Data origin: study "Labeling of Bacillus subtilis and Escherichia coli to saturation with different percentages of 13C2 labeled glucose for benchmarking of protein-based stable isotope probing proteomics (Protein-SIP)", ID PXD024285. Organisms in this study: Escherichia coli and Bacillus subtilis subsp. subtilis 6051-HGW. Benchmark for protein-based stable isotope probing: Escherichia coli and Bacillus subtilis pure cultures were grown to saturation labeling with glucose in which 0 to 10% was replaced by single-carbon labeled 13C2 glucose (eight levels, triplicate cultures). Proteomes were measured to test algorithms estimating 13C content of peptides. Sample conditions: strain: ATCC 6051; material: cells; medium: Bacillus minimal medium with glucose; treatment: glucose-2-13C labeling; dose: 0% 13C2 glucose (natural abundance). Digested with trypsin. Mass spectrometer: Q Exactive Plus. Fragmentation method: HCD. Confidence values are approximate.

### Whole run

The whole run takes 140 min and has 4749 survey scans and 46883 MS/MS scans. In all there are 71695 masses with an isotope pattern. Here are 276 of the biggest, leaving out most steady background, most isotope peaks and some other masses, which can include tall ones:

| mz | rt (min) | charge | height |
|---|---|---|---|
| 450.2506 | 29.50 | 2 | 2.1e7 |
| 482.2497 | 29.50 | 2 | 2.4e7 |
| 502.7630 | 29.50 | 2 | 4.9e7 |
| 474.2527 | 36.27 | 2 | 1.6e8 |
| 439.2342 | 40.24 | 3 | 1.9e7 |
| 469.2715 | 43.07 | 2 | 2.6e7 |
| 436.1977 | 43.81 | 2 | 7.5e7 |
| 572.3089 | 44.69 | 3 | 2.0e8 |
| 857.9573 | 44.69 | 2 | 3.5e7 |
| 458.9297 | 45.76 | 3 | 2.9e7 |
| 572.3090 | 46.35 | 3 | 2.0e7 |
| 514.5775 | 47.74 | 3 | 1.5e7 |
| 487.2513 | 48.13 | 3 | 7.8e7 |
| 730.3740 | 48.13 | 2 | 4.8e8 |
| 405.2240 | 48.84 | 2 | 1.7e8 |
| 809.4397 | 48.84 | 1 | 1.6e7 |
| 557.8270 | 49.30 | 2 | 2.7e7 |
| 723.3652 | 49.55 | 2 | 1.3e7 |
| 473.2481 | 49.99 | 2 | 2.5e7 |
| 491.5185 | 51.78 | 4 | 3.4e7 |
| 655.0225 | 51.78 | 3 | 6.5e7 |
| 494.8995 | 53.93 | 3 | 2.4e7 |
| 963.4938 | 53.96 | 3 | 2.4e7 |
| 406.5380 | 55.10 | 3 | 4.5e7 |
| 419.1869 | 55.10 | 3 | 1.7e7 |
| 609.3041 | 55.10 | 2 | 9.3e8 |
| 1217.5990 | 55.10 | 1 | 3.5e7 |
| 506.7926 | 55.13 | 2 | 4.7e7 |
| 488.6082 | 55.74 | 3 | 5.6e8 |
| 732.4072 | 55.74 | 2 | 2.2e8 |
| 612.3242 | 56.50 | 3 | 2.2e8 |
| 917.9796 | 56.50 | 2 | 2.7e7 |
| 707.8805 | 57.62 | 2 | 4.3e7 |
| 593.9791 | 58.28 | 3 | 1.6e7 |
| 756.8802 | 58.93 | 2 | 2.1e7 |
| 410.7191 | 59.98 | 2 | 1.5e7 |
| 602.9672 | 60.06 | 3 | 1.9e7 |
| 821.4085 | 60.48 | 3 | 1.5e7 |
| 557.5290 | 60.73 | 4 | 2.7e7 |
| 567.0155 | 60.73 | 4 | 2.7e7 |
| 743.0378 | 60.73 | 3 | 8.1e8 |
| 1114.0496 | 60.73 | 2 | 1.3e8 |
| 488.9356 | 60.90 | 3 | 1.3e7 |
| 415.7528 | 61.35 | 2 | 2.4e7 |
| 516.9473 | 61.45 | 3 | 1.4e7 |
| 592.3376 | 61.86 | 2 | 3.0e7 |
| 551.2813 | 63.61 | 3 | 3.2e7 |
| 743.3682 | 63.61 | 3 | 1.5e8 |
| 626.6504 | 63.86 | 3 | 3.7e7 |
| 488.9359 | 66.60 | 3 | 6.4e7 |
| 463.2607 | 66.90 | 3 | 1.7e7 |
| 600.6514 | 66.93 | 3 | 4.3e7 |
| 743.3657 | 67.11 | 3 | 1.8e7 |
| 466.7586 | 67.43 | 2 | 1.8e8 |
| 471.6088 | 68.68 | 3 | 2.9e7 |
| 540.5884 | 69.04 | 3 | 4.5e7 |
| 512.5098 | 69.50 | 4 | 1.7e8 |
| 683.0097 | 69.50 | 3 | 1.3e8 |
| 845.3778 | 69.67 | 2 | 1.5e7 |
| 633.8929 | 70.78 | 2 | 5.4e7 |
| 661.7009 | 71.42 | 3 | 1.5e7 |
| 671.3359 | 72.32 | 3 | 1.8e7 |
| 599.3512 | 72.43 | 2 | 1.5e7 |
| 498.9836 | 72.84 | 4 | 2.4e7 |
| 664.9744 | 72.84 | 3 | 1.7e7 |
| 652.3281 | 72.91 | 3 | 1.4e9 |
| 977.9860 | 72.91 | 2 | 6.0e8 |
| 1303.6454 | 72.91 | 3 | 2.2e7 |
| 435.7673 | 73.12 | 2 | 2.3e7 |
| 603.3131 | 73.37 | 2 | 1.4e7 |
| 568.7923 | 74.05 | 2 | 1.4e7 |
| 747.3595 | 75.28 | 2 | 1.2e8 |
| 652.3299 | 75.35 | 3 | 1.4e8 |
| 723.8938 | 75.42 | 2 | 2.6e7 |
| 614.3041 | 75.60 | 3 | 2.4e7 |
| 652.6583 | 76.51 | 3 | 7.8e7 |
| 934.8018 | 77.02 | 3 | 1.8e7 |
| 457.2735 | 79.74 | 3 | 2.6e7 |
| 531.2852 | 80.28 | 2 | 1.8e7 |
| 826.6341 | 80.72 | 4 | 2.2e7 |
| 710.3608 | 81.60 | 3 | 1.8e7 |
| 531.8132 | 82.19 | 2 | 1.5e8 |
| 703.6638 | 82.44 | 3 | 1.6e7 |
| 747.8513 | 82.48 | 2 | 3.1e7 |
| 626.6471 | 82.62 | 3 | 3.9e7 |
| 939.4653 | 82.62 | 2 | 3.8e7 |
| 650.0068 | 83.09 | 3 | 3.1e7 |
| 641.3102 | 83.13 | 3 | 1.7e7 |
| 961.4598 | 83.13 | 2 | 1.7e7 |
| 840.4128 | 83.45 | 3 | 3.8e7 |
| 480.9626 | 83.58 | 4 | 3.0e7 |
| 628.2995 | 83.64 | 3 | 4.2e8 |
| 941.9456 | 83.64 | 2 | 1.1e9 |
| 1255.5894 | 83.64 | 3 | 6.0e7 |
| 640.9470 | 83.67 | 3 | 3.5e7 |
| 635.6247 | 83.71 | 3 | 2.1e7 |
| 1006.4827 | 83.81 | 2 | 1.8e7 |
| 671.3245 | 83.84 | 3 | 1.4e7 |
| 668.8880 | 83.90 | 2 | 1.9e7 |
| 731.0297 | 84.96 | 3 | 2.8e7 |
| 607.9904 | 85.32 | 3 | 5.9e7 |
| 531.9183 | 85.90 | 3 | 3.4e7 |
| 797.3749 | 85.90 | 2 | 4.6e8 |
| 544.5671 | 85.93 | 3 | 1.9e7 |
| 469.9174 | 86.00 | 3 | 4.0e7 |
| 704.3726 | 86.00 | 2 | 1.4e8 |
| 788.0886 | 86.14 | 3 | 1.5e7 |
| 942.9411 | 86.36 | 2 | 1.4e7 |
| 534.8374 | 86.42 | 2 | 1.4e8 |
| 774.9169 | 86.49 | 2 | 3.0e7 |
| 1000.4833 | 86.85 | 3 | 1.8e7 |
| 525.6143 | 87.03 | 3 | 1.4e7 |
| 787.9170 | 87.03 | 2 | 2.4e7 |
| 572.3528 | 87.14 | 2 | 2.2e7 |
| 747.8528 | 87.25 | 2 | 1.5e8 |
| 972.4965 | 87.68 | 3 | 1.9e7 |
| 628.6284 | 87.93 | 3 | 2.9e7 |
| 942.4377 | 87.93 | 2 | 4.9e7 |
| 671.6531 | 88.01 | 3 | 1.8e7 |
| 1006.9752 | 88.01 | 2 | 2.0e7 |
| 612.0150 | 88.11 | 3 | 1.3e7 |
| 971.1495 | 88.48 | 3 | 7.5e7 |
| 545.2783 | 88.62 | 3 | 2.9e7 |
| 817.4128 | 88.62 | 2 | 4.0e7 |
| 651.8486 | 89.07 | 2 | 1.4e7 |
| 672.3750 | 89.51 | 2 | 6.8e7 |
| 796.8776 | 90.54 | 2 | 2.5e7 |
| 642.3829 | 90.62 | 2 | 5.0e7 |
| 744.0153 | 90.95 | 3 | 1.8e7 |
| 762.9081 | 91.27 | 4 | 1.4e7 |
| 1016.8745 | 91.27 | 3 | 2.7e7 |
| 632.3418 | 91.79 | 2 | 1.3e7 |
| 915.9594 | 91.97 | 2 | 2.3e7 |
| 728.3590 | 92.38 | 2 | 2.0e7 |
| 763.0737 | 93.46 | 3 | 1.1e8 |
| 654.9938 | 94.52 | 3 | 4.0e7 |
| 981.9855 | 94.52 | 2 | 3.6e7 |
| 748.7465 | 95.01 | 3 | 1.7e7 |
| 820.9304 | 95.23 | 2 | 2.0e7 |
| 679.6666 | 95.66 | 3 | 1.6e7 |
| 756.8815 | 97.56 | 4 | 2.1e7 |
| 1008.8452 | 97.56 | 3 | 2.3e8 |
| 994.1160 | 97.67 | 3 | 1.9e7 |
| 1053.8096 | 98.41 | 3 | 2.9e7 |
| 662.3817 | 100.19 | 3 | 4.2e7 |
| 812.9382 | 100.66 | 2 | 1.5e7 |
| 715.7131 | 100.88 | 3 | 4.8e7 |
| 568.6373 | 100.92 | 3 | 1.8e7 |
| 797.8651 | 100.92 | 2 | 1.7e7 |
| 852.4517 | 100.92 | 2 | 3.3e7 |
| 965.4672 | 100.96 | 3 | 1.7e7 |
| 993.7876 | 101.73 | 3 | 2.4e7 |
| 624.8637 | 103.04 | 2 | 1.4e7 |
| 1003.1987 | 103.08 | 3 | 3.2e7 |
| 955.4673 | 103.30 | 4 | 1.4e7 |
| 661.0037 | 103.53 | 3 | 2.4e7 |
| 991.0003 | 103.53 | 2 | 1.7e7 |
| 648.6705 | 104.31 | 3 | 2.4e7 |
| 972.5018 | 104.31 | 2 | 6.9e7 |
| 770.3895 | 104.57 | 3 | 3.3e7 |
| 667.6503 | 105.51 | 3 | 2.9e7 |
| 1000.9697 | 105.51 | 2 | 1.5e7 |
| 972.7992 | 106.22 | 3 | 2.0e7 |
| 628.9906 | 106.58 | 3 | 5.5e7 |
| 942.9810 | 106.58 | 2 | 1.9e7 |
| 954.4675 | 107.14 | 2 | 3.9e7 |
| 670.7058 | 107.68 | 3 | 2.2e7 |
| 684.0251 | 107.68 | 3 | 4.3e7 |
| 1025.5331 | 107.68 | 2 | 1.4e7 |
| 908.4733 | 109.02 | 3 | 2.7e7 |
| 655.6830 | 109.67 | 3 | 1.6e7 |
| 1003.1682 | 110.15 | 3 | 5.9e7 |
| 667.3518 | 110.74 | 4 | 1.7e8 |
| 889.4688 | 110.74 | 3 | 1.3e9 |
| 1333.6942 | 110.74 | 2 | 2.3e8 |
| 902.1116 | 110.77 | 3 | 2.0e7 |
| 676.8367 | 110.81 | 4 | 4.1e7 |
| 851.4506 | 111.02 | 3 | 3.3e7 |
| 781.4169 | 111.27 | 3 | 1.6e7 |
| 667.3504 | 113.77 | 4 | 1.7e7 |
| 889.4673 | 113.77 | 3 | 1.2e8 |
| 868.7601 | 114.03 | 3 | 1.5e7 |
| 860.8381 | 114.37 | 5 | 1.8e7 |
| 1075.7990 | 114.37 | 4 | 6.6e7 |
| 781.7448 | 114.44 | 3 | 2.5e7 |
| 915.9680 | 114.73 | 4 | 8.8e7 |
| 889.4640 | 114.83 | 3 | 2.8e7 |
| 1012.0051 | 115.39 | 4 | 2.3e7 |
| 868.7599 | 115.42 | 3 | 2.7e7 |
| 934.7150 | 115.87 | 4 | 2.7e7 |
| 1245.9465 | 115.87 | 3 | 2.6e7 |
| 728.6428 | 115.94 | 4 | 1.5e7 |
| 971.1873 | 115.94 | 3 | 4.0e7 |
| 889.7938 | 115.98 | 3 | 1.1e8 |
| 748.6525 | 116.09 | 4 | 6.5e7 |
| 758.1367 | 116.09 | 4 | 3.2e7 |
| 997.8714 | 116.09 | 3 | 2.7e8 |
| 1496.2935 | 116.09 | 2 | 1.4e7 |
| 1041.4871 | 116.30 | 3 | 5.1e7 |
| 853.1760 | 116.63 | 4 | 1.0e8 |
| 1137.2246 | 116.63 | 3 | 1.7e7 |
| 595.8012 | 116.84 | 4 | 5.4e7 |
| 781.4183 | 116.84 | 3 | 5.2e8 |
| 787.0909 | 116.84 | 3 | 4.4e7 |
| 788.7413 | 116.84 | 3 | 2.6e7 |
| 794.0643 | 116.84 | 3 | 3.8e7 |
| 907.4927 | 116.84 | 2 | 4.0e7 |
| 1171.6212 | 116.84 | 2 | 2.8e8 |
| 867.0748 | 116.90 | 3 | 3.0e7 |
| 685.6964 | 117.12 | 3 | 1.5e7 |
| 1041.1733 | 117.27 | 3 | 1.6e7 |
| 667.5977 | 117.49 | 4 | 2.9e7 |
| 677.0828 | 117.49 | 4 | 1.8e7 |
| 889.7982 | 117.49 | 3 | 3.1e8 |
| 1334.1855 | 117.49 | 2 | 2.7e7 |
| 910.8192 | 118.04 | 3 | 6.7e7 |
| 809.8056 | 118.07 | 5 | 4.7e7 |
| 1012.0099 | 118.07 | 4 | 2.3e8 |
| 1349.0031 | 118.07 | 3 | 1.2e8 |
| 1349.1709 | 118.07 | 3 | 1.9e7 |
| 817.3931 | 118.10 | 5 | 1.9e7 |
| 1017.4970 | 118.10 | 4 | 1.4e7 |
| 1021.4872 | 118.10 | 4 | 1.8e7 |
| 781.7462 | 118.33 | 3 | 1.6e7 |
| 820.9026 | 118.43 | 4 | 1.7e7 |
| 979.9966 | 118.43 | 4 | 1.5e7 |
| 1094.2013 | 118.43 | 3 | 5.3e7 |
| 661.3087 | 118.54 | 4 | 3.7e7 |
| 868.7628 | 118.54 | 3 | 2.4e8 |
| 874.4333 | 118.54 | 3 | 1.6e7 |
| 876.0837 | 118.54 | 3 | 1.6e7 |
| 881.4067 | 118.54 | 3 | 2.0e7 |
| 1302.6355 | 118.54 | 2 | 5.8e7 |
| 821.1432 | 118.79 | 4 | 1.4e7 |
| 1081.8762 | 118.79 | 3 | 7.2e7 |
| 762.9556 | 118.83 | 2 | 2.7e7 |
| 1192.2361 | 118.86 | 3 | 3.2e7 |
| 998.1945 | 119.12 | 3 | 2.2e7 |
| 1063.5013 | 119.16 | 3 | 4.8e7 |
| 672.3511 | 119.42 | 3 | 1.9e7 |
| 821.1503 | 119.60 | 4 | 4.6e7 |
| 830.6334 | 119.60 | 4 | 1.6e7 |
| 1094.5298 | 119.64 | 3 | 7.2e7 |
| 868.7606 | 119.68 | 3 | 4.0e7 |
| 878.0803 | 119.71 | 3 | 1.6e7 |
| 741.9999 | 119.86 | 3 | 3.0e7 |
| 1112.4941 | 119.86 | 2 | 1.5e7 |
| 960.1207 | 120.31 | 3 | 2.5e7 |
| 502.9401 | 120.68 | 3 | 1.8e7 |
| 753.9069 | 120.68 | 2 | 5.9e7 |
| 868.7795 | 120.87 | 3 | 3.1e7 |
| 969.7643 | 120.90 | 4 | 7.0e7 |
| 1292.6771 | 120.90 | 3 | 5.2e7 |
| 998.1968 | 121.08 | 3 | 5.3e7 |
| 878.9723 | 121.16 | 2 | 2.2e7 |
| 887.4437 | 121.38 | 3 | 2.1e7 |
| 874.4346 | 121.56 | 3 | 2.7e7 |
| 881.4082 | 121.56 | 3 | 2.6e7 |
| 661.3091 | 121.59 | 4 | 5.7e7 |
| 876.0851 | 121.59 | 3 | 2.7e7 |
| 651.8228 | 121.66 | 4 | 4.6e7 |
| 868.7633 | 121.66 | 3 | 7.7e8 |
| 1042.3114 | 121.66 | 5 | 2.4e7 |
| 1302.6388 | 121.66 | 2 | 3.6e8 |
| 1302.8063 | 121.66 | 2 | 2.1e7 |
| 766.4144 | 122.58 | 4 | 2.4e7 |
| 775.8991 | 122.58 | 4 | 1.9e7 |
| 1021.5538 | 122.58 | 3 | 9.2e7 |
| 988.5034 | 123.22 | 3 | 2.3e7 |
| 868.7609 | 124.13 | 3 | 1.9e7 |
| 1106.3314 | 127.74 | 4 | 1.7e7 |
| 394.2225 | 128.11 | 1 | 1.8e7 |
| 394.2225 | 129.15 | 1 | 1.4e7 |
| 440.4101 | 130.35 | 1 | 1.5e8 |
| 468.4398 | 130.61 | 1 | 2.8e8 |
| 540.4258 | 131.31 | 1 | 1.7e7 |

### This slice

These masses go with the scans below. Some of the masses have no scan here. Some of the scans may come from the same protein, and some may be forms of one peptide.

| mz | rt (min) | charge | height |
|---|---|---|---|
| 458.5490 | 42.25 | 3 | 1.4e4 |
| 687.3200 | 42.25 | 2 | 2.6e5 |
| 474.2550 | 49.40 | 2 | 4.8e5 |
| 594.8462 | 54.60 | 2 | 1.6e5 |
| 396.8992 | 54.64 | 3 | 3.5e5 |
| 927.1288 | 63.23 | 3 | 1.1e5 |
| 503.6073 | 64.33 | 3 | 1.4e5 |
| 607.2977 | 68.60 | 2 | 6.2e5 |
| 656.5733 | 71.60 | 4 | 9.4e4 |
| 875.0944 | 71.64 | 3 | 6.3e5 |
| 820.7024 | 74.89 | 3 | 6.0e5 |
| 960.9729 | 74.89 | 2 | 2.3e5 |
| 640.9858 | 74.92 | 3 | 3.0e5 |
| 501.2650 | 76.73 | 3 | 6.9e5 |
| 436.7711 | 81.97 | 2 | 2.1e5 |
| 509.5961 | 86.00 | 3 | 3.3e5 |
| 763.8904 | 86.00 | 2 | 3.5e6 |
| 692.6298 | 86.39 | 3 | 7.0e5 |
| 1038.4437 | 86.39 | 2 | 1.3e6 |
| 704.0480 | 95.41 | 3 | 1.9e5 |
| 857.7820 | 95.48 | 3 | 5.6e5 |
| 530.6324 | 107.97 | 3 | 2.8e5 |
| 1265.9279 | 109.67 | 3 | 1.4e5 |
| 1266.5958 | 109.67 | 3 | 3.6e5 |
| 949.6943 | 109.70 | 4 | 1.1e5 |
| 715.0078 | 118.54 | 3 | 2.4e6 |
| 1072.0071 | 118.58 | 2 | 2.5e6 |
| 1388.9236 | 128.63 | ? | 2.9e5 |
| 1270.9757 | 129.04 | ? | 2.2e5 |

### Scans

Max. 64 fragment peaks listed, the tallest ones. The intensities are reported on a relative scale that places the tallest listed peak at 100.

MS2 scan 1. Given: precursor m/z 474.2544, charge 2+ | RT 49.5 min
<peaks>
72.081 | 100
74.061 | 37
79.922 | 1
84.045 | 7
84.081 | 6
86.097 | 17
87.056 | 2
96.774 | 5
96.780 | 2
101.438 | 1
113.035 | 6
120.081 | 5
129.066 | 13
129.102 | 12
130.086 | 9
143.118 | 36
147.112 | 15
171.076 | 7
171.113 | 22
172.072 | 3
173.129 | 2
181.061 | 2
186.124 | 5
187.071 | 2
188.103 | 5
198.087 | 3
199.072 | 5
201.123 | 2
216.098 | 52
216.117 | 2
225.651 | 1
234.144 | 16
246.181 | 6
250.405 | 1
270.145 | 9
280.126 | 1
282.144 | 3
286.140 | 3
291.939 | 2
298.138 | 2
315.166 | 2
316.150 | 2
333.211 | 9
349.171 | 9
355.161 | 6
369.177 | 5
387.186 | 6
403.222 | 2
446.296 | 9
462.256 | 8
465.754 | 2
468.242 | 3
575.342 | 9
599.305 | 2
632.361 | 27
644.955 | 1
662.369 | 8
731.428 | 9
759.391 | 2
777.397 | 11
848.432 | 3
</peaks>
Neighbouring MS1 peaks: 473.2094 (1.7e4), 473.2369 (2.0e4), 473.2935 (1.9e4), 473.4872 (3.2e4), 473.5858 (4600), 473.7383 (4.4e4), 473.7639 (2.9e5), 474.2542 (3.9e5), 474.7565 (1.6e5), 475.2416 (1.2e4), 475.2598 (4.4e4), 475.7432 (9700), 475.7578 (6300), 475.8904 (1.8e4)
Match: VADSIIDSK 99%
Source protein: Flagellar hook-associated protein 1 (flgK, P39810)
Fragment assignments: 147.112 y(1) +K, 234.144 y(2) +S, 349.171 y(3) +D, 462.256 y(4) +I, 575.342 y(5) +I, 662.369 y(6) +S, 777.397 y(7) +D, 848.432 y(8) +A, 171.113 b(2) +VA, 286.140 b(3) +D, 129.102 y(1)-18, 130.086 y(1)-17, 759.391 y(7)-18, 355.161 b(4)-18, 468.242 b(5)-18, 143.118 a(2), 173.129 SI-28 internal, 187.071 AD internal, 201.123 SI internal, 298.138 DSI-18 internal, 316.150 DSI internal, 387.186 ADSI internal, 72.081 imm(V), 84.081 imm(K-17), 86.097 imm(L/I)

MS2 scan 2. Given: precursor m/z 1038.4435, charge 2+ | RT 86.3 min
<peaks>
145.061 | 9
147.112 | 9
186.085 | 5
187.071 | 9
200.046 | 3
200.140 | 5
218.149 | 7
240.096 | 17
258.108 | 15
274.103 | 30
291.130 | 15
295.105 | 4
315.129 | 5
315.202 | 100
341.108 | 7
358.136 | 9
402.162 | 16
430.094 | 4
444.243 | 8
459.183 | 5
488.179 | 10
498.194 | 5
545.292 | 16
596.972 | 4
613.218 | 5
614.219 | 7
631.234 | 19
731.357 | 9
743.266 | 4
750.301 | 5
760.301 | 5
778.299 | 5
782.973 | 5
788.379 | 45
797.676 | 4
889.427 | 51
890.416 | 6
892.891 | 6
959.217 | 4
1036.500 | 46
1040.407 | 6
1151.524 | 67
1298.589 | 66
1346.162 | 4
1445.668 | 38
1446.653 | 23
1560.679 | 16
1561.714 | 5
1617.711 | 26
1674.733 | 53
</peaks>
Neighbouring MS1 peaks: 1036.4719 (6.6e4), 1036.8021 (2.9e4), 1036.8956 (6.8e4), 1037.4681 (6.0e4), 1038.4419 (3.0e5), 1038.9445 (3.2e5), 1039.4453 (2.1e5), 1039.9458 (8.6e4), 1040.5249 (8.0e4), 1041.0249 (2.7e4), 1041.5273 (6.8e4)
Match: SGEQGGDFFDFTGGETEPAK 99%
Source protein: Flagellar hook-associated protein 1 (flgK, P39810)
Fragment assignments: 147.112 y(1) +K, 218.149 y(2) +A, 315.202 y(3) +P, 444.243 y(4) +E, 545.292 y(5) +T, 731.357 y(7) +GE, 788.379 y(8) +G, 889.427 y(9) +T, 1036.500 y(10) +F, 1151.524 y(11) +D, 1298.589 y(12) +F, 1445.668 y(13) +F, 1560.679 y(14) +D, 1617.711 y(15) +G, 1674.733 y(16) +G, 145.061 b(2) +SG, 274.103 b(3) +E, 402.162 b(4) +Q, 459.183 b(5) +G, 631.234 b(7) +GD, 778.299 b(8) +F, 1040.407 b(10) +FD, 200.140 y(2)-18, 892.891 y(17)-18(2+), 498.194 b(6)-18, 613.218 b(7)-18, 750.301 a(8), 186.085 QG internal, 187.071 GE internal, 240.096 EQ-18 internal, 258.108 EQ internal, 315.129 GEQ internal, 358.136 QGGD internal

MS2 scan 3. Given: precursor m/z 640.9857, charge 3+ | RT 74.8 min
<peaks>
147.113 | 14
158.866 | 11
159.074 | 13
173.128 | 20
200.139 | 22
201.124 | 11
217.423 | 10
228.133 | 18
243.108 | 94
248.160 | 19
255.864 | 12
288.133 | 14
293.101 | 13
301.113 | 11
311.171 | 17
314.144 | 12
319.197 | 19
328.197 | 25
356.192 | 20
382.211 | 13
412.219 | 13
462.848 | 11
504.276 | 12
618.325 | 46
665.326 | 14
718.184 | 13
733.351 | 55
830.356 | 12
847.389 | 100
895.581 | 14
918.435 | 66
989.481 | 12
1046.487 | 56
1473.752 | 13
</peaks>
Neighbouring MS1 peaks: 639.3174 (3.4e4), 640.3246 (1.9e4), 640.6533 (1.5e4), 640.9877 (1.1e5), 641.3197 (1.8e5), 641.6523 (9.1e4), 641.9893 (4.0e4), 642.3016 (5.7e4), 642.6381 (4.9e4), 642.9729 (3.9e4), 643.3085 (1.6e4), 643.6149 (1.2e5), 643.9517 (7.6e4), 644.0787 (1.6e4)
Match: GANIAFSLTGAANDNANATK 99%
Source protein: Flagellar hook-associated protein 1 (flgK, P39810)
Fragment assignments: 147.113 y(1) +K, 248.160 y(2) +T, 319.197 y(3) +A, 504.276 y(5) +AN, 618.325 y(6) +N, 733.351 y(7) +D, 847.389 y(8) +N, 918.435 y(9) +A, 1046.487 y(11) +GA, 243.108 b(3) +GAN, 356.192 b(4) +I, 830.356 y(8)-17, 665.326 y(14)-18(2+), 328.197 a(4), 173.128 SL-28 internal, 200.139 NI-28 internal, 201.124 SL internal, 228.133 NI internal, 301.113 AND internal, 314.144 GAAN internal

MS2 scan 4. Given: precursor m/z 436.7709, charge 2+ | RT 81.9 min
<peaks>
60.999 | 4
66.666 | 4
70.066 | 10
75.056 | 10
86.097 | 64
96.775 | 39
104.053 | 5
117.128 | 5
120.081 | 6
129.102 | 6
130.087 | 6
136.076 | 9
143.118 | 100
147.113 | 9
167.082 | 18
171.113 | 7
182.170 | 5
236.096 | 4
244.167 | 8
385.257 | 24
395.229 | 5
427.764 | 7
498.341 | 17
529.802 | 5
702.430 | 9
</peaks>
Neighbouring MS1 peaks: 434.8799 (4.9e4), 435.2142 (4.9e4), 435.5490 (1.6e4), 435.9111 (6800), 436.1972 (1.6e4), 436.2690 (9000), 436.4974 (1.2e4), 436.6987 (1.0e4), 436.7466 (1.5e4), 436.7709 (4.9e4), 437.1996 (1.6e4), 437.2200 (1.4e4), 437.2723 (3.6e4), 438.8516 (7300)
Match: GIGFIPLR 90%
Source protein: DegV domain-containing protein YitS (yitS, P70945)
Fragment assignments: 385.257 y(3) +PLR, 498.341 y(4) +I, 702.430 y(6) +GF, 171.113 b(2) +GI, 143.118 a(2), 427.764 parent-18(2+), 70.066 imm(P), 86.097 imm(L/I), 120.081 imm(F)

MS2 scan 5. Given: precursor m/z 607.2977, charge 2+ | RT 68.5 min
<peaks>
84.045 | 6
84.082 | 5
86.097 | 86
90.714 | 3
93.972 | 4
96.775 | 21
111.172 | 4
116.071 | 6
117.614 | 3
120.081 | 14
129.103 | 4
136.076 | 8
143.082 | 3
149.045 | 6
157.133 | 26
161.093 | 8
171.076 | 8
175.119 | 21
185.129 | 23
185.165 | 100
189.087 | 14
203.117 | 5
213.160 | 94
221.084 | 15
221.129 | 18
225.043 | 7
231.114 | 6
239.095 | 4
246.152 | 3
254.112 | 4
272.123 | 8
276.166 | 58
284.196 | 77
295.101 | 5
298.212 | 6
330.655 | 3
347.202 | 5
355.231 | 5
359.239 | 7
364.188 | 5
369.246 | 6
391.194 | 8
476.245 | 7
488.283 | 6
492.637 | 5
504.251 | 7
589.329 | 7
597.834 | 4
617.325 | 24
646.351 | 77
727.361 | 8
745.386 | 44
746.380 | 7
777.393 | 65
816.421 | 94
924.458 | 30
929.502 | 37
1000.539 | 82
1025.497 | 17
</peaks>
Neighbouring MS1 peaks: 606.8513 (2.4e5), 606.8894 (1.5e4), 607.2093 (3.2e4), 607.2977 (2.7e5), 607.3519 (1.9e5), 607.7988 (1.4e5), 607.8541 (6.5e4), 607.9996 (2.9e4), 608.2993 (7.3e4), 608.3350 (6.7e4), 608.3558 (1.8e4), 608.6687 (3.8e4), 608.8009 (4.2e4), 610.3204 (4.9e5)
Match: TSTFMGLETAR 99%
Source protein: Flagellar hook-associated protein 1 (flgK, P39810)
Fragment assignments: 175.119 y(1) +R, 246.152 y(2) +A, 347.202 y(3) +T, 476.245 y(4) +E, 589.329 y(5) +L, 646.351 y(6) +G, 777.393 y(7) +M, 924.458 y(8) +F, 1025.497 y(9) +T, 189.087 b(2) +TS, 504.251 y(9)-18(2+), 171.076 b(2)-18, 272.123 b(3)-18, 161.093 a(2), 84.045 imm(E-18), 86.097 imm(L/I), 120.081 imm(F)

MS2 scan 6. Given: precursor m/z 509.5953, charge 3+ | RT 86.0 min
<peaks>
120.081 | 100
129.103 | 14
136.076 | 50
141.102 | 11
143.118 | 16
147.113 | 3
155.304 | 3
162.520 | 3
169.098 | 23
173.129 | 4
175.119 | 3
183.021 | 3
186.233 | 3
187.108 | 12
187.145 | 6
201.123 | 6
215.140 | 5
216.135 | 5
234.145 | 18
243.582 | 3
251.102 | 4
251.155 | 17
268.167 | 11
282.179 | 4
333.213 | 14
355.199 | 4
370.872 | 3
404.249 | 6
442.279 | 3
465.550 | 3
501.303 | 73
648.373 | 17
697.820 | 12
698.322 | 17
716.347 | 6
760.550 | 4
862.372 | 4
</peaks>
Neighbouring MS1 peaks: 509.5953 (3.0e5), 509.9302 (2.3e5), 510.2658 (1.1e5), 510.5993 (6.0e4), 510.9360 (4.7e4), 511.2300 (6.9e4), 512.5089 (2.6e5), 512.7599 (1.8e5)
Match: VSLEATDYFPAVSK 99%
Source protein: Flagellar hook-associated protein 1 (flgK, P39810)
Fragment assignments: 147.113 y(1) +K, 234.145 y(2) +S, 333.213 y(3) +V, 404.249 y(4) +A, 501.303 y(5) +P, 251.155 y(5)(2+), 648.373 y(6) +F, 187.108 b(2) +VS, 716.347 b(7), 129.103 y(1)-18, 216.135 y(2)-18, 169.098 b(2)-18, 282.179 b(3)-18, 173.129 SL-28 internal, 201.123 SL internal, 268.167 PAV internal, 355.199 PAVS internal, 120.081 imm(F), 136.076 imm(Y)

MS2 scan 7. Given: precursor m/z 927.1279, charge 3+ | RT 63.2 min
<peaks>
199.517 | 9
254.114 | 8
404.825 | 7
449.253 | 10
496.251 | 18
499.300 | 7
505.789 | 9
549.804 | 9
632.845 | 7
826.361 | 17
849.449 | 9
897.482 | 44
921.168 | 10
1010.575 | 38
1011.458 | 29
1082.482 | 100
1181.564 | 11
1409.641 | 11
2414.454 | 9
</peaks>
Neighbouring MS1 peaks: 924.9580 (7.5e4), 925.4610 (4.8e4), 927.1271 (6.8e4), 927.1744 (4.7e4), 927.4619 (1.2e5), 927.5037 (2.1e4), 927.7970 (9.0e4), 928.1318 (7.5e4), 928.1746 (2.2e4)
Match: RALSAQQAALSTTANNVANANTDGYTR 90%
Source protein: Flagellar hook-associated protein 1 (flgK, P39810)
Fragment assignments: 496.251 y(4), 826.361 y(7) +NTD, 1011.458 y(9) +NA, 1082.482 y(10) +A, 1181.564 y(11) +V, 1409.641 y(13) +NN, 499.300 b(5), 897.482 b(9), 449.253 b(9)(2+), 1010.575 b(10) +L, 505.789 b(10)(2+), 849.449 b(17)(2+)

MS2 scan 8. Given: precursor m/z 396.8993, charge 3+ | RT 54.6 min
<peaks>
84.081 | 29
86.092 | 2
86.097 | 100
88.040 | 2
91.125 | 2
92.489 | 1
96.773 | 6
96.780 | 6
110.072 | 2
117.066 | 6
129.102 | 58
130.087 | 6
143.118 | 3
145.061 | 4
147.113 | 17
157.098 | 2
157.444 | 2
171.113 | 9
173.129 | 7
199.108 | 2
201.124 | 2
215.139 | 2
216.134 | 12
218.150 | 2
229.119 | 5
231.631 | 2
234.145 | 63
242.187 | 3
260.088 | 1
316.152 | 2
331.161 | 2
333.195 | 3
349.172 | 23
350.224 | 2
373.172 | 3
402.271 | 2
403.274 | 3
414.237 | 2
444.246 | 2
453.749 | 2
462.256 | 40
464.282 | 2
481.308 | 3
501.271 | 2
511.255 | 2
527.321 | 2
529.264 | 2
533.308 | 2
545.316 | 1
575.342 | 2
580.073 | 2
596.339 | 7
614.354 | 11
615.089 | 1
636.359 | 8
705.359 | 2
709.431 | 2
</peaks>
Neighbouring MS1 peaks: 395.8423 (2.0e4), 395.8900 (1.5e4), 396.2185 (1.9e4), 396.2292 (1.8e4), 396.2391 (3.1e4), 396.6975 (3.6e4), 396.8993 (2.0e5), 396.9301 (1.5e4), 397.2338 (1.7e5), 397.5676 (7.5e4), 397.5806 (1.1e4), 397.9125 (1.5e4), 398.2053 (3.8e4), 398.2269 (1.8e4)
Relative to scan 1, the neutral mass is about 241.18 Da heavier. The peaks in common include scan 1's y(1), y(2), y(3), y(4) and y(5). Shifted by that mass: that scan's b(3) to 527.321 (b(5) here).
Match: IKVADSIIDSK 99%
Source protein: Flagellar hook-associated protein 1 (flgK, P39810)
Fragment assignments: 147.113 y(1) +K, 234.145 y(2) +S, 349.172 y(3) +D, 462.256 y(4) +I, 231.631 y(4)(2+), 575.342 y(5) +I, 242.187 b(2) +IK, 527.321 b(5) +VAD, 614.354 b(6) +S, 129.102 y(1)-18, 130.087 y(1)-17, 216.134 y(2)-18, 331.161 y(3)-18, 444.246 y(4)-18, 596.339 b(6)-18, 709.431 b(7)-18, 143.118 VA-28 internal, 171.113 VA internal, 173.129 SI-28 internal, 201.124 SI internal, 229.119 ID internal, 316.152 DSI internal, 373.172 VADS internal, 414.237 KVAD internal, 84.081 imm(K-17), 86.097 imm(L/I), 88.040 imm(D)

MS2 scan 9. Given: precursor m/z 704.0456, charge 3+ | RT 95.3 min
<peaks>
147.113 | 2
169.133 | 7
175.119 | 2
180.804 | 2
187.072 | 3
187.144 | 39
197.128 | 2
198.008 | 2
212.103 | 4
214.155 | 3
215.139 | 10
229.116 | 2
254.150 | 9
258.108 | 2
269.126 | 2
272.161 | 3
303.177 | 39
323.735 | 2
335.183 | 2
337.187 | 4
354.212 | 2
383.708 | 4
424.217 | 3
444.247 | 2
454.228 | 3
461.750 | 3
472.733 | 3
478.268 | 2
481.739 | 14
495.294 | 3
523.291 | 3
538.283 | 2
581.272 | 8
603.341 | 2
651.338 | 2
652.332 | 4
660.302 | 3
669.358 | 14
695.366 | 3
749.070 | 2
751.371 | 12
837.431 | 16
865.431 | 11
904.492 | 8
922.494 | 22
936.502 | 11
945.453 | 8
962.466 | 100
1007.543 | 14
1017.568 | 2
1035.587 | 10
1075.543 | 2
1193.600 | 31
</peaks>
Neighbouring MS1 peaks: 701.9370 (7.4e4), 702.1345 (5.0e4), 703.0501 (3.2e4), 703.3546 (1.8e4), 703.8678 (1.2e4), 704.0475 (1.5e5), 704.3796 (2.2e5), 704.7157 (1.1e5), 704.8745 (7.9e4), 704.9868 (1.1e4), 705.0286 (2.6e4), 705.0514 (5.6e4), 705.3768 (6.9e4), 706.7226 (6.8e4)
Match: QIAQVEPVGLLPNGLYDQR 99%
Source protein: Flagellar hook-associated protein 1 (flgK, P39810)
Fragment assignments: 175.119 y(1) +R, 303.177 y(2) +Q, 581.272 y(4) +YD, 751.371 y(6) +GL, 865.431 y(7) +N, 962.466 y(8) +P, 481.739 y(8)(2+), 1075.543 y(9) +L, 538.283 y(9)(2+), 669.358 b(6), 922.494 b(9) +PVG, 1035.587 b(10) +L, 945.453 y(8)-17, 472.733 y(8)-18(2+), 424.217 b(4)-17, 523.291 b(5)-17, 651.338 b(6)-18, 652.332 b(6)-17, 904.492 b(9)-18, 1017.568 b(10)-18, 214.155 a(2), 169.133 PV-28 internal, 197.128 PV internal, 212.103 PN internal, 229.116 VE internal, 254.150 PVG internal, 269.126 PNG internal, 454.228 QVEP internal, 660.302 PNGLYD internal

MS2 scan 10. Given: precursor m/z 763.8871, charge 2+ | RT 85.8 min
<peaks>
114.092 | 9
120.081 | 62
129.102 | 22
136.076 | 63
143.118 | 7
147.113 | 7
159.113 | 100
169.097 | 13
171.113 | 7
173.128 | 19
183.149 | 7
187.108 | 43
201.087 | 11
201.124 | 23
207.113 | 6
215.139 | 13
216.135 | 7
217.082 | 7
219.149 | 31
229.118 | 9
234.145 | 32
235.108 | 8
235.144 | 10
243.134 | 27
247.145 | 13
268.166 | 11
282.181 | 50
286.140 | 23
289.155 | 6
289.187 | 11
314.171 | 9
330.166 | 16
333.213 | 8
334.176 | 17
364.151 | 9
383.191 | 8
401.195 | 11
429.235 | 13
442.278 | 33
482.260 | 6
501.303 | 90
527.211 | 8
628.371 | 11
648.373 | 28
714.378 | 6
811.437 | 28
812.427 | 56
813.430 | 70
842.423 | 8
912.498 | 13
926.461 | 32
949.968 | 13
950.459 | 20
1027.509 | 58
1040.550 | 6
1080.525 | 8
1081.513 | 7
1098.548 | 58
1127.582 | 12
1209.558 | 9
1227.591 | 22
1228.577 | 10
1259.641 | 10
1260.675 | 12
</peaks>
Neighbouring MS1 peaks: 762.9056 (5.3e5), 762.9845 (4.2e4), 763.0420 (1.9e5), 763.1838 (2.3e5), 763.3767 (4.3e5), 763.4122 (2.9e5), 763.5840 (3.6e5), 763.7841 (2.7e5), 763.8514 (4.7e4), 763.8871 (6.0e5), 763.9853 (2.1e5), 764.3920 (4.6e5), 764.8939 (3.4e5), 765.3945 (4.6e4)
The same neutral mass as scan 6, in a different charge state and at about the same time. The peaks in common include that scan's b(2), y(1), y(2), y(3), y(5) and y(6).
Match: VSLEATDYFPAVSK 99%
Source protein: Flagellar hook-associated protein 1 (flgK, P39810)
Fragment assignments: 147.113 y(1) +K, 234.145 y(2) +S, 333.213 y(3) +V, 501.303 y(5) +PA, 648.373 y(6) +F, 811.437 y(7) +Y, 926.461 y(8) +D, 1027.509 y(9) +T, 1098.548 y(10) +A, 1227.591 y(11) +E, 187.108 b(2) +VS, 429.235 b(4) +LE, 129.102 y(1)-18, 216.135 y(2)-18, 1081.513 y(10)-17, 169.097 b(2)-18, 282.181 b(3)-18, 482.260 b(5)-18, 159.113 a(2), 143.118 AV-28 internal, 171.113 AV internal, 173.128 SL-28 internal, 201.087 EA internal, 201.124 SL internal, 215.139 LE-28 internal, 217.082 TD internal, 243.134 LE internal, 268.166 PAV internal, 314.171 LEA internal, 330.166 SLE internal, 527.211 TDYF internal, 120.081 imm(F), 136.076 imm(Y)

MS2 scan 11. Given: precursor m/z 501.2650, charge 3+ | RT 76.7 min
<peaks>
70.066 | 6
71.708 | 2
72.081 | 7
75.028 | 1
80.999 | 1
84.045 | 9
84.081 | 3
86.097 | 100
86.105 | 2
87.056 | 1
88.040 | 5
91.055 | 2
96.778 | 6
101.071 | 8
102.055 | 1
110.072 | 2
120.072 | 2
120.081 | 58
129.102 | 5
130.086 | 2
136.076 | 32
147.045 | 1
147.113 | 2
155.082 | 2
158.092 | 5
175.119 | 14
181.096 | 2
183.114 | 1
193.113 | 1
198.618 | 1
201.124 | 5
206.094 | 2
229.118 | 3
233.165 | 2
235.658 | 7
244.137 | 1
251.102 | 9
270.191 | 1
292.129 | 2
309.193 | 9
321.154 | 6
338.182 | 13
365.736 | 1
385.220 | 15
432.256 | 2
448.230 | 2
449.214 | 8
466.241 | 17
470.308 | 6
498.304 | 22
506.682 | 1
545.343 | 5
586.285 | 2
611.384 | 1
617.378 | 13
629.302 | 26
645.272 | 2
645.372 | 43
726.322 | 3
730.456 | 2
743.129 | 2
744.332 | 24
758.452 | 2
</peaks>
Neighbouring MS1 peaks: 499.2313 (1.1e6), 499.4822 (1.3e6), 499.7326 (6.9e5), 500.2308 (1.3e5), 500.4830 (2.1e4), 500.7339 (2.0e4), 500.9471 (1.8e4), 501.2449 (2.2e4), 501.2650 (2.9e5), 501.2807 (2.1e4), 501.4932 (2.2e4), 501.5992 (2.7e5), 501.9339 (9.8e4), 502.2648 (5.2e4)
Match: IRDIFLDYQYR 99%
Source protein: Flagellar hook-associated protein 1 (flgK, P39810)
Fragment assignments: 175.119 y(1) +R, 338.182 y(2) +Y, 466.241 y(3) +Q, 629.302 y(4) +Y, 744.332 y(5) +D, 270.191 b(2) +IR, 385.220 b(3) +D, 193.113 b(3)(2+), 498.304 b(4) +I, 645.372 b(5) +F, 758.452 b(6) +L, 158.092 y(1)-17, 321.154 y(2)-17, 448.230 y(3)-18, 449.214 y(3)-17, 726.322 y(5)-18, 470.308 a(4), 617.378 a(5), 730.456 a(6), 201.124 DI-28 internal, 229.118 DI internal, 292.129 YQ internal, 84.045 imm(Q-17), 86.097 imm(L/I), 88.040 imm(D), 101.071 imm(Q), 120.081 imm(F), 136.076 imm(Y)

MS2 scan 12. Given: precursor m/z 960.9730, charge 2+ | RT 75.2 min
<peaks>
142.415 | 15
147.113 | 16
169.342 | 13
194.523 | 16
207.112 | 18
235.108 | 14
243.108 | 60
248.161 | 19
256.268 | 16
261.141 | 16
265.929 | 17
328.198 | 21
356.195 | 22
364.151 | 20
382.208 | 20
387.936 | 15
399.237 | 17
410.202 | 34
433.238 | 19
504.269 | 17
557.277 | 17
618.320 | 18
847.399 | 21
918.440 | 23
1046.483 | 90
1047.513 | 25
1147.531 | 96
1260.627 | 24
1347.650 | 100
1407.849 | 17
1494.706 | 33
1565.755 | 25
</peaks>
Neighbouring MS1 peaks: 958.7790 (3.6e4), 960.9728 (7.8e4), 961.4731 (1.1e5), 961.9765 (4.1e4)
Same neutral mass as scan 3, at another charge and at about the same time. Shared peaks include that scan's b(4), y(1), y(2), y(5), y(6), y(8), y(9) and y(11).
Match: GANIAFSLTGAANDNANATK 99%
Source protein: Flagellar hook-associated protein 1 (flgK, P39810)
Fragment assignments: 147.113 y(1) +K, 248.161 y(2) +T, 433.238 y(4) +NA, 504.269 y(5) +A, 618.320 y(6) +N, 847.399 y(8) +ND, 918.440 y(9) +A, 1046.483 y(11) +GA, 1147.531 y(12) +T, 1260.627 y(13) +L, 1347.650 y(14) +S, 1494.706 y(15) +F, 1565.755 y(16) +A, 243.108 b(3) +GAN, 356.195 b(4) +I, 410.202 b(5)-17, 557.277 b(6)-17, 328.198 a(4), 207.112 FS-28 internal, 235.108 FS internal

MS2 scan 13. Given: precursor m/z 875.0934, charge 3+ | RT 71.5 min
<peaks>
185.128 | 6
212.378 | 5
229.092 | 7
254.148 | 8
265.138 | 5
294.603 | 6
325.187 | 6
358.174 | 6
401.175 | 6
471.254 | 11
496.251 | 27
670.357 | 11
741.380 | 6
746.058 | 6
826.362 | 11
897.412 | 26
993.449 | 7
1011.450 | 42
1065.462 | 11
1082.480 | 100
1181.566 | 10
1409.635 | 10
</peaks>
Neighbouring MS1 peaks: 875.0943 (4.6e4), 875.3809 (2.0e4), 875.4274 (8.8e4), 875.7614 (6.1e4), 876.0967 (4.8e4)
Against scan 7, this peptide measures about 156.10 Da lighter. Shared peaks include scan 7's y(4), y(7), y(9), y(10), y(11) and y(13). Shifted by that mass: scan 7's b(9) to 741.380 (b(8) here).
Match: ALSAQQAALSTTANNVANANTDGYTR 90%
Source protein: Flagellar hook-associated protein 1 (flgK, P39810)
Fragment assignments: 496.251 y(4), 826.362 y(7) +NTD, 897.412 y(8) +A, 1011.450 y(9) +N, 1082.480 y(10) +A, 1181.566 y(11) +V, 1409.635 y(13) +NN, 185.128 b(2) +AL, 471.254 b(5) +SAQ, 670.357 b(7) +QA, 741.380 b(8) +A, 993.449 y(9)-18, 1065.462 y(10)-17, 254.148 b(3)-18, 325.187 b(4)-18, 229.092 NN internal, 401.175 TANN internal

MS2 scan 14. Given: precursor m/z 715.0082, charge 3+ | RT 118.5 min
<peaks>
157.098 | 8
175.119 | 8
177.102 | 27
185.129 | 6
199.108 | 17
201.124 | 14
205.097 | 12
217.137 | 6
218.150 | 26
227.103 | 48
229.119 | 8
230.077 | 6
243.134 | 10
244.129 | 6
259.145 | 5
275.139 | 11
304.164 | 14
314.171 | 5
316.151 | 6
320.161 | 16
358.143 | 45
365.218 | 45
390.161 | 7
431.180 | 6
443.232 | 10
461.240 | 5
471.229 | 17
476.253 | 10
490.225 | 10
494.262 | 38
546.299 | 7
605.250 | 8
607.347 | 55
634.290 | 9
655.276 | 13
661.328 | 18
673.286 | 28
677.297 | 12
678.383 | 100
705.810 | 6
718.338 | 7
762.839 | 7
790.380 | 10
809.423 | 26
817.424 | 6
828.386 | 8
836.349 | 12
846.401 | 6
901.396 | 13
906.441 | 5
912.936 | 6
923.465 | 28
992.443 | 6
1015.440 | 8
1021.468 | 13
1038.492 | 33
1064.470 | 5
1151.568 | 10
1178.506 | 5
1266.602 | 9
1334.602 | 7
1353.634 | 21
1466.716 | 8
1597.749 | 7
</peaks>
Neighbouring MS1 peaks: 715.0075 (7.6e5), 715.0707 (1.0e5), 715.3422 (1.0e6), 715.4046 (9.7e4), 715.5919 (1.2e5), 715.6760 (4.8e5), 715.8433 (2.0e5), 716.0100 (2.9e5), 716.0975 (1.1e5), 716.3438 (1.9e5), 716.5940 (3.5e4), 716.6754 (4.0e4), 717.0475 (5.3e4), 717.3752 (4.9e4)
Match: GVYPEMLSDLDNMALEFAK 99%
Source protein: Flagellar hook-associated protein 1 (flgK, P39810)
Fragment assignments: 218.150 y(2) +AK, 365.218 y(3) +F, 494.262 y(4) +E, 607.347 y(5) +L, 678.383 y(6) +A, 809.423 y(7) +M, 923.465 y(8) +N, 1038.492 y(9) +D, 1151.568 y(10) +L, 1266.602 y(11) +D, 1353.634 y(12) +S, 1466.716 y(13) +L, 1597.749 y(14) +M, 157.098 b(2) +GV, 320.161 b(3) +Y, 677.297 b(6) +PEM, 790.380 b(7) +L, 992.443 b(9) +SD, 1334.602 b(12) +LDN, 201.124 y(2)-17, 476.253 y(4)-18, 906.441 y(8)-17, 1021.468 y(9)-17, 185.129 AL internal, 199.108 PE-28 internal, 227.103 PE internal, 229.119 DL internal, 230.077 DN internal, 243.134 LE internal, 314.171 ALE internal, 316.151 LSD internal, 358.143 PEM internal, 431.180 SDLD internal, 461.240 ALEF internal, 471.229 PEML internal, 673.286 PEMLSD internal

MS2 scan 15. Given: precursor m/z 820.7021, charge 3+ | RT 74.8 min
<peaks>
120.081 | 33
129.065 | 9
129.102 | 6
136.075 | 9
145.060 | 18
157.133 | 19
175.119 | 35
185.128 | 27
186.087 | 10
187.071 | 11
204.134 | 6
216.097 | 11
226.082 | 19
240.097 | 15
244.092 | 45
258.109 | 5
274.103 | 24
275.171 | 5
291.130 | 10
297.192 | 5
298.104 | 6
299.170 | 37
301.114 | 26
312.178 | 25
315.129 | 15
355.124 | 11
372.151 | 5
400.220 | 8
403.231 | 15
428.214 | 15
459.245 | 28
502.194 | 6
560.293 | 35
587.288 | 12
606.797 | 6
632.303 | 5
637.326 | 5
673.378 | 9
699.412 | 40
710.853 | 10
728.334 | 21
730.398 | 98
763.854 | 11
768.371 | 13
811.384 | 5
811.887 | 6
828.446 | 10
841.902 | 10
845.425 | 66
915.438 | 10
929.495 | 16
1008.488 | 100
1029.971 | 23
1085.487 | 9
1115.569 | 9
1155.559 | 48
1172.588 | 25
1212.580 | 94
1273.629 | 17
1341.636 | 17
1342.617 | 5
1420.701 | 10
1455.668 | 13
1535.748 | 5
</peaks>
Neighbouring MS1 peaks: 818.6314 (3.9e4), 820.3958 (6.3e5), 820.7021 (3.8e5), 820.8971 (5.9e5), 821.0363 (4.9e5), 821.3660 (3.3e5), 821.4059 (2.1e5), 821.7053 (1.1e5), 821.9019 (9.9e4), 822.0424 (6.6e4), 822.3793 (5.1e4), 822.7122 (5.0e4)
Against scan 2, this peptide measures about 384.21 Da heavier. Recurring here: that scan's b(2) and b(3). Moved by the same mass: that scan's y(3) to 699.412 (y(8) here), y(4) to 828.446 (y(9) here), y(5) to 929.495 (y(10) here), y(7) to 1115.569 (y(12) here), y(8) to 1172.588 (y(13) here).
Match: SGEQGGDFFDFTGGETEPAKGAAGK 99%
Source protein: Flagellar hook-associated protein 1 (flgK, P39810)
Fragment assignments: 204.134 y(2) +GK, 275.171 y(3) +A, 403.231 y(5) +GA, 699.412 y(8) +PAK, 828.446 y(9) +E, 929.495 y(10) +T, 1115.569 y(12) +GE, 1172.588 y(13) +G, 1273.629 y(14) +T, 637.326 y(14)(2+), 1420.701 y(15) +F, 710.853 y(15)(2+), 1535.748 y(16) +D, 768.371 y(16)(2+), 841.902 y(17)(2+) +F, 915.438 y(18)(2+) +F, 1029.971 y(21)(2+) +GGD, 145.060 b(2) +SG, 274.103 b(3) +E, 129.102 y(1)-18, 1155.559 y(13)-17, 1085.487 y(22)-17(2+), 216.097 TGG internal, 226.082 GGE-18 internal, 244.092 GGE internal, 297.192 PAK internal, 315.129 GEQ internal, 372.151 GEQG internal, 120.081 imm(F)
Looks chimeric with: LANEGFYDGLTFHR (2+), giving 175.119 y(1), 185.128 b(2), 299.170 b(3), 312.178 y(2), 428.214 b(4), 459.245 y(3), 560.293 y(4), 632.303 b(6), 673.378 y(5), 730.398 y(6), 845.425 y(7), 1008.488 y(8), 1212.580 y(10), 1455.668 y(12)

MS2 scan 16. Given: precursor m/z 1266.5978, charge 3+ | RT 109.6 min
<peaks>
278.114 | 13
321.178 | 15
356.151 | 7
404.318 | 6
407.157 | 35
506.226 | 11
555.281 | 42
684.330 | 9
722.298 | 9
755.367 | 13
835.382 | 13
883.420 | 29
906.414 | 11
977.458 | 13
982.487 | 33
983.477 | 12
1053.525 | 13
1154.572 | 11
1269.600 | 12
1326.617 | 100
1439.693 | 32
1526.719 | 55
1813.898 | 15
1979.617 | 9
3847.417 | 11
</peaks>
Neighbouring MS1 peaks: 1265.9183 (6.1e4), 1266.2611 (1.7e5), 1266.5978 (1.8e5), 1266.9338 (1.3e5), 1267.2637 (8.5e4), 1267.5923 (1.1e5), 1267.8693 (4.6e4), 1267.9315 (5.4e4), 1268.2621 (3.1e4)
Match: NYEVSELAANYDNETGLVSSISIGDTAVQAESFSSK with an M+2 precursor 95%
Source protein: Flagellar hook-associated protein 1 (flgK, P39810)
Fragment assignments: 321.178 y(3) +SSK, 555.281 y(5) +SF, 684.330 y(6) +E, 755.367 y(7) +A, 883.420 y(8) +Q, 982.487 y(9) +V, 1053.525 y(10) +A, 1154.572 y(11) +T, 1269.600 y(12) +D, 1326.617 y(13) +G, 1439.693 y(14) +I, 1526.719 y(15) +S, 1813.898 y(18) +SSI, 278.114 b(2) +NY, 407.157 b(3) +E, 506.226 b(4) +V, 722.298 b(6) +SE, 835.382 b(7) +L, 906.414 b(8) +A, 977.458 b(9) +A

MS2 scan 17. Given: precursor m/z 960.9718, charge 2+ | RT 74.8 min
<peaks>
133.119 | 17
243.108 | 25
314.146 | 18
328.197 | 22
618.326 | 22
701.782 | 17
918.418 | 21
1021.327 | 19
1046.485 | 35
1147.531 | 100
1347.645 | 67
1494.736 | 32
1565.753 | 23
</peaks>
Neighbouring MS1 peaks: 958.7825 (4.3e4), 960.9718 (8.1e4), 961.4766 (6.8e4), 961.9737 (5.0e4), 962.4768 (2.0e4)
The same precursor as scan 12 and at about the same time. The peaks in common include that scan's b(3), y(11), y(12), y(14) and y(16).
Match: GANIAFSLTGAANDNANATK 90%
Source protein: Flagellar hook-associated protein 1 (flgK, P39810)
Fragment assignments: 918.418 y(9), 1046.485 y(11) +GA, 1147.531 y(12) +T, 1347.645 y(14) +SL, 1565.753 y(16) +AF, 243.108 b(3) +GAN, 314.146 GAAN internal

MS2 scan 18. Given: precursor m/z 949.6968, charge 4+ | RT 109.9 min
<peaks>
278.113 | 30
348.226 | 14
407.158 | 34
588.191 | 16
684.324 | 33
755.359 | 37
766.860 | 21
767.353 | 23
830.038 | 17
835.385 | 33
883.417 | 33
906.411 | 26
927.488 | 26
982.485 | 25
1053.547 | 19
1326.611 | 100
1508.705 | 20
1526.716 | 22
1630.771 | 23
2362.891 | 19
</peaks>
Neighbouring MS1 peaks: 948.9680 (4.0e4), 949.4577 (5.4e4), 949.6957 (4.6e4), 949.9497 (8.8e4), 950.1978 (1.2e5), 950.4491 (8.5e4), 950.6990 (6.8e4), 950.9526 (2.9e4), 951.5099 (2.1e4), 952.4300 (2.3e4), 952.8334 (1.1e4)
Match: NYEVSELAANYDNETGLVSSISIGDTAVQAESFSSK 90%
Source protein: Flagellar hook-associated protein 1 (flgK, P39810)
Fragment assignments: 684.324 y(6), 755.359 y(7) +A, 883.417 y(8) +Q, 982.485 y(9) +V, 1326.611 y(13), 1526.716 y(15) +SI, 278.113 b(2) +NY, 407.158 b(3) +E, 835.385 b(7), 906.411 b(8) +A, 1508.705 y(15)-18

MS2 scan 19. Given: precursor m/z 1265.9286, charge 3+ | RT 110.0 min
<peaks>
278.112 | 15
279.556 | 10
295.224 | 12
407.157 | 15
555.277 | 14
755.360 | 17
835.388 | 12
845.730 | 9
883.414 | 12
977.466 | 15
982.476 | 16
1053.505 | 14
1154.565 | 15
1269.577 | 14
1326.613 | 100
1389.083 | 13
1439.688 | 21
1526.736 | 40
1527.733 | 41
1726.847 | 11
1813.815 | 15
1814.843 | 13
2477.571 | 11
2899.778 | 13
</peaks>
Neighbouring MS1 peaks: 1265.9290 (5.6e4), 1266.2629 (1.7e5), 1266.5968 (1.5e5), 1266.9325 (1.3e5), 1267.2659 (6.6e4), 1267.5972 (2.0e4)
Same neutral mass as scan 18, at another charge and at about the same time. Recurring here: scan 18's b(2), b(3), b(7), y(7), y(8), y(9), y(13) and y(15).
Match: NYEVSELAANYDNETGLVSSISIGDTAVQAESFSSK 90%
Source protein: Flagellar hook-associated protein 1 (flgK, P39810)
Fragment assignments: 555.277 y(5), 755.360 y(7) +AE, 883.414 y(8) +Q, 982.476 y(9) +V, 1053.505 y(10) +A, 1154.565 y(11) +T, 1269.577 y(12) +D, 1326.613 y(13) +G, 1439.688 y(14) +I, 1526.736 y(15) +S, 1726.847 y(17) +SI, 278.112 b(2) +NY, 407.157 b(3) +E, 835.388 b(7), 977.466 b(9) +AA, 1527.733 y(15) iso1

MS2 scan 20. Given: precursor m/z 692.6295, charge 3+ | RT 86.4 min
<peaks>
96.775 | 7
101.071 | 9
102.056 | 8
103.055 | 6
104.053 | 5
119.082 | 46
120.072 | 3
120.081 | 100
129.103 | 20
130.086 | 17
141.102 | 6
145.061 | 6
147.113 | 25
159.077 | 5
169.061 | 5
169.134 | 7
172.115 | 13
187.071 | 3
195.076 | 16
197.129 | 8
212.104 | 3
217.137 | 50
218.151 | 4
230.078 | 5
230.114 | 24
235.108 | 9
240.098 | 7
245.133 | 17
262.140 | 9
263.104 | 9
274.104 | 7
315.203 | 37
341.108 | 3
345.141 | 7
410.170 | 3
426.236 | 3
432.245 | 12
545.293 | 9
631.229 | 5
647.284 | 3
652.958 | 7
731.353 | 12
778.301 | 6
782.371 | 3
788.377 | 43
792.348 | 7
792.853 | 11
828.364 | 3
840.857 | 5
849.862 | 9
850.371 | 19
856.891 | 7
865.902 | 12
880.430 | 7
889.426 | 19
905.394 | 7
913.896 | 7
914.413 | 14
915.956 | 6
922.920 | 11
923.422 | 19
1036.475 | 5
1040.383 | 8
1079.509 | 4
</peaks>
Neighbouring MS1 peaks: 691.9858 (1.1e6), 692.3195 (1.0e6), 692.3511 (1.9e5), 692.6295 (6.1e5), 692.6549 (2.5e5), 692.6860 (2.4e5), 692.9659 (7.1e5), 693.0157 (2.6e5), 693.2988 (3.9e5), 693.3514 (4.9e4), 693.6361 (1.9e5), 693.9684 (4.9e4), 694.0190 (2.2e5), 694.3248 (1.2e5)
Same neutral mass as scan 2, in a different charge state and at about the same time. Shared peaks include that scan's b(8), y(1), y(2), y(3), y(5), y(7), y(8) and y(9).
Match: SGEQGGDFFDFTGGETEPAK 99%
Source protein: Flagellar hook-associated protein 1 (flgK, P39810)
Fragment assignments: 147.113 y(1) +K, 218.151 y(2) +A, 315.203 y(3) +P, 545.293 y(5) +TE, 731.353 y(7) +GE, 788.377 y(8) +G, 889.426 y(9) +T, 145.061 b(2) +SG, 274.104 b(3) +E, 631.229 b(7), 778.301 b(8) +F, 1040.383 b(10) +FD, 129.103 y(1)-18, 130.086 y(1)-17, 426.236 y(4)-18, 230.078 GGD internal, 345.141 TGGE internal, 410.170 DFF internal, 101.071 imm(Q), 102.056 imm(E), 120.081 imm(F)

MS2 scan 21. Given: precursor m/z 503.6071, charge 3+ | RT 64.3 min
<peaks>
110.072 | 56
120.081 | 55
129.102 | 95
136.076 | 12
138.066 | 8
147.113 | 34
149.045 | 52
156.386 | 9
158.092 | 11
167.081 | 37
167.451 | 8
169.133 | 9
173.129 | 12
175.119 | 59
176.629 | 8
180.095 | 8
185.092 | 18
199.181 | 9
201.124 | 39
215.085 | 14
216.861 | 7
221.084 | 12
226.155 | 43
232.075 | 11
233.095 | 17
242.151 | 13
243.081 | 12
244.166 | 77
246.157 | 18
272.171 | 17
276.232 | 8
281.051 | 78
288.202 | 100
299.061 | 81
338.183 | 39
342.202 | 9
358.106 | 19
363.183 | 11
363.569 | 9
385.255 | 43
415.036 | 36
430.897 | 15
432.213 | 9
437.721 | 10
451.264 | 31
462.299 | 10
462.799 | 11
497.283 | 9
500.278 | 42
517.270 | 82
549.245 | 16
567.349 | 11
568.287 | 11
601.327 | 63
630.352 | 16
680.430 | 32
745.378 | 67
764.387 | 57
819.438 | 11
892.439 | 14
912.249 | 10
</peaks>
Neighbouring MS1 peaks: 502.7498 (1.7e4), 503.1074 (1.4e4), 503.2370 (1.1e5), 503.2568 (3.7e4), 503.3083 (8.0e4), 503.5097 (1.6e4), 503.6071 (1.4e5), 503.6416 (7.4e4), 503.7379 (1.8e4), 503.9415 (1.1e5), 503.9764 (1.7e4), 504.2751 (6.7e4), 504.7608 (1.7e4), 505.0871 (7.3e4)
Match: TVHLIADSATDLPR 99%
Source protein: DegV domain-containing protein YitS (yitS, P70945)
Fragment assignments: 175.119 y(1) +R, 272.171 y(2) +P, 385.255 y(3) +L, 500.278 y(4) +D, 601.327 y(5) +T, 437.721 y(8)(2+) +DSA, 201.124 b(2) +TV, 338.183 b(3) +H, 451.264 b(4) +L, 158.092 y(1)-17, 819.438 b(8)-18, 173.129 a(2), 110.072 imm(H)

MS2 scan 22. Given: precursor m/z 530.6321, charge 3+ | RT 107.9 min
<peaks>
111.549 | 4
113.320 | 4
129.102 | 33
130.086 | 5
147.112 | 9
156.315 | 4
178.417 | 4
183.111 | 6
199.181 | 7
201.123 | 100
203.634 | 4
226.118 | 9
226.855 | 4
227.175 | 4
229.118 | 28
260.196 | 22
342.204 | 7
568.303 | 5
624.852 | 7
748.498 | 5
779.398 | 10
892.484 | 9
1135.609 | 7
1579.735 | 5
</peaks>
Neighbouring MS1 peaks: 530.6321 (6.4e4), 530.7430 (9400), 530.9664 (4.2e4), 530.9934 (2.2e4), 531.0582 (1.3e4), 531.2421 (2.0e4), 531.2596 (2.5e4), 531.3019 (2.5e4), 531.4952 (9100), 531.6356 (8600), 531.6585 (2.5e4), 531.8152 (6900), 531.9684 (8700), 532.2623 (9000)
Match: DLLIDKLSSMVDIK 99%
Source protein: Flagellar hook-associated protein 1 (flgK, P39810)
Fragment assignments: 147.112 y(1) +K, 260.196 y(2) +I, 779.398 y(7), 892.484 y(8) +L, 1135.609 y(10) +DK, 568.303 y(10)(2+), 624.852 y(11)(2+) +I, 229.118 b(2) +DL, 342.204 b(3) +L, 129.102 y(1)-18, 130.086 y(1)-17, 201.123 a(2), 199.181 LL-28 internal, 227.175 LL internal

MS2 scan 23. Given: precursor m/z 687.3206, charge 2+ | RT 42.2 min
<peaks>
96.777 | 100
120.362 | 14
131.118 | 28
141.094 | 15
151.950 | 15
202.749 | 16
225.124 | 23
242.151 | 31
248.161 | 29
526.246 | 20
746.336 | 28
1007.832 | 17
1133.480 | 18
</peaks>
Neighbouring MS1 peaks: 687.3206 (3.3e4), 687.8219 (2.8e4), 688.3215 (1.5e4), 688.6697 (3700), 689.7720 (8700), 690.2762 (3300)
Match: LQNNSAGYYDTK 90%
Source protein: Flagellar hook-associated protein 1 (flgK, P39810)
Fragment assignments: 248.161 y(2) +TK, 526.246 y(4) +YD, 746.336 y(6) +GY, 242.151 b(2) +LQ, 225.124 b(2)-17

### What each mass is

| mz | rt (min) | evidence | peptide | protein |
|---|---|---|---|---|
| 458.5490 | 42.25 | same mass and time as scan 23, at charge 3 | LQNNSAGYYDTK | flgK |
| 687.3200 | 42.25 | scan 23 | LQNNSAGYYDTK | flgK |
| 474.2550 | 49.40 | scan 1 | VADSIIDSK | flgK |
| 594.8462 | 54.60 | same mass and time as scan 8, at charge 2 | IKVADSIIDSK | flgK |
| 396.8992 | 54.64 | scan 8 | IKVADSIIDSK | flgK |
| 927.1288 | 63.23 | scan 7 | RALSAQQAALSTTANNVANANTDGYTR | flgK |
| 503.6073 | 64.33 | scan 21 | TVHLIADSATDLPR | yitS |
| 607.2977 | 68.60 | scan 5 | TSTFMGLETAR | flgK |
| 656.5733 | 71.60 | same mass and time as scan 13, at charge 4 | ALSAQQAALSTTANNVANANTDGYTR | flgK |
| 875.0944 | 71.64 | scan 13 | ALSAQQAALSTTANNVANANTDGYTR | flgK |
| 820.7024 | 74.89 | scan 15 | SGEQGGDFFDFTGGETEPAKGAAGK | flgK |
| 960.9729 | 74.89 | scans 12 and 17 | GANIAFSLTGAANDNANATK | flgK |
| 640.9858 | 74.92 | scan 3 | GANIAFSLTGAANDNANATK | flgK |
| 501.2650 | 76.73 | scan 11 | IRDIFLDYQYR | flgK |
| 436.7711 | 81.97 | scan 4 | GIGFIPLR | yitS |
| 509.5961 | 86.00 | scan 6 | VSLEATDYFPAVSK | flgK |
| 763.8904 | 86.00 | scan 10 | VSLEATDYFPAVSK | flgK |
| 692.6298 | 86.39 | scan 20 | SGEQGGDFFDFTGGETEPAK | flgK |
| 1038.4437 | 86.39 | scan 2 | SGEQGGDFFDFTGGETEPAK | flgK |
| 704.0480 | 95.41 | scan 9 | QIAQVEPVGLLPNGLYDQR | flgK |
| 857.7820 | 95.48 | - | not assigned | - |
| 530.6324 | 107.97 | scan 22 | DLLIDKLSSMVDIK | flgK |
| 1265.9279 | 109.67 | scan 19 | NYEVSELAANYDNETGLVSSISIGDTAVQAESFSSK | flgK |
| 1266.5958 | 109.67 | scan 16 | NYEVSELAANYDNETGLVSSISIGDTAVQAESFSSK with an M+2 precursor | flgK |
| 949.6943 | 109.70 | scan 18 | NYEVSELAANYDNETGLVSSISIGDTAVQAESFSSK | flgK |
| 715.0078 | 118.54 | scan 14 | GVYPEMLSDLDNMALEFAK | flgK |
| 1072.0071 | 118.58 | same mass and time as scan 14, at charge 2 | GVYPEMLSDLDNMALEFAK | flgK |
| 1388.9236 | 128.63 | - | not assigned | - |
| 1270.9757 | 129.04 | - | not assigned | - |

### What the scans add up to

- Scans 1, 2, 3, 5, 6, 7, 8, 9, 10, 11, 12, 13, 14, 15, 16, 17, 18, 19, 20, 22 and 23: 15 peptides of Flagellar hook-associated protein 1 (flgK, P39810). These scans cover residues 2-39, 42-55, 76-98, 193-225, 263-298, 319-337 and 350-405 of its 507 residues.
- Scans 4 and 21: 2 peptides of DegV domain-containing protein YitS (yitS, P70945). These scans cover residues 2-15 and 22-29 of its 283 residues.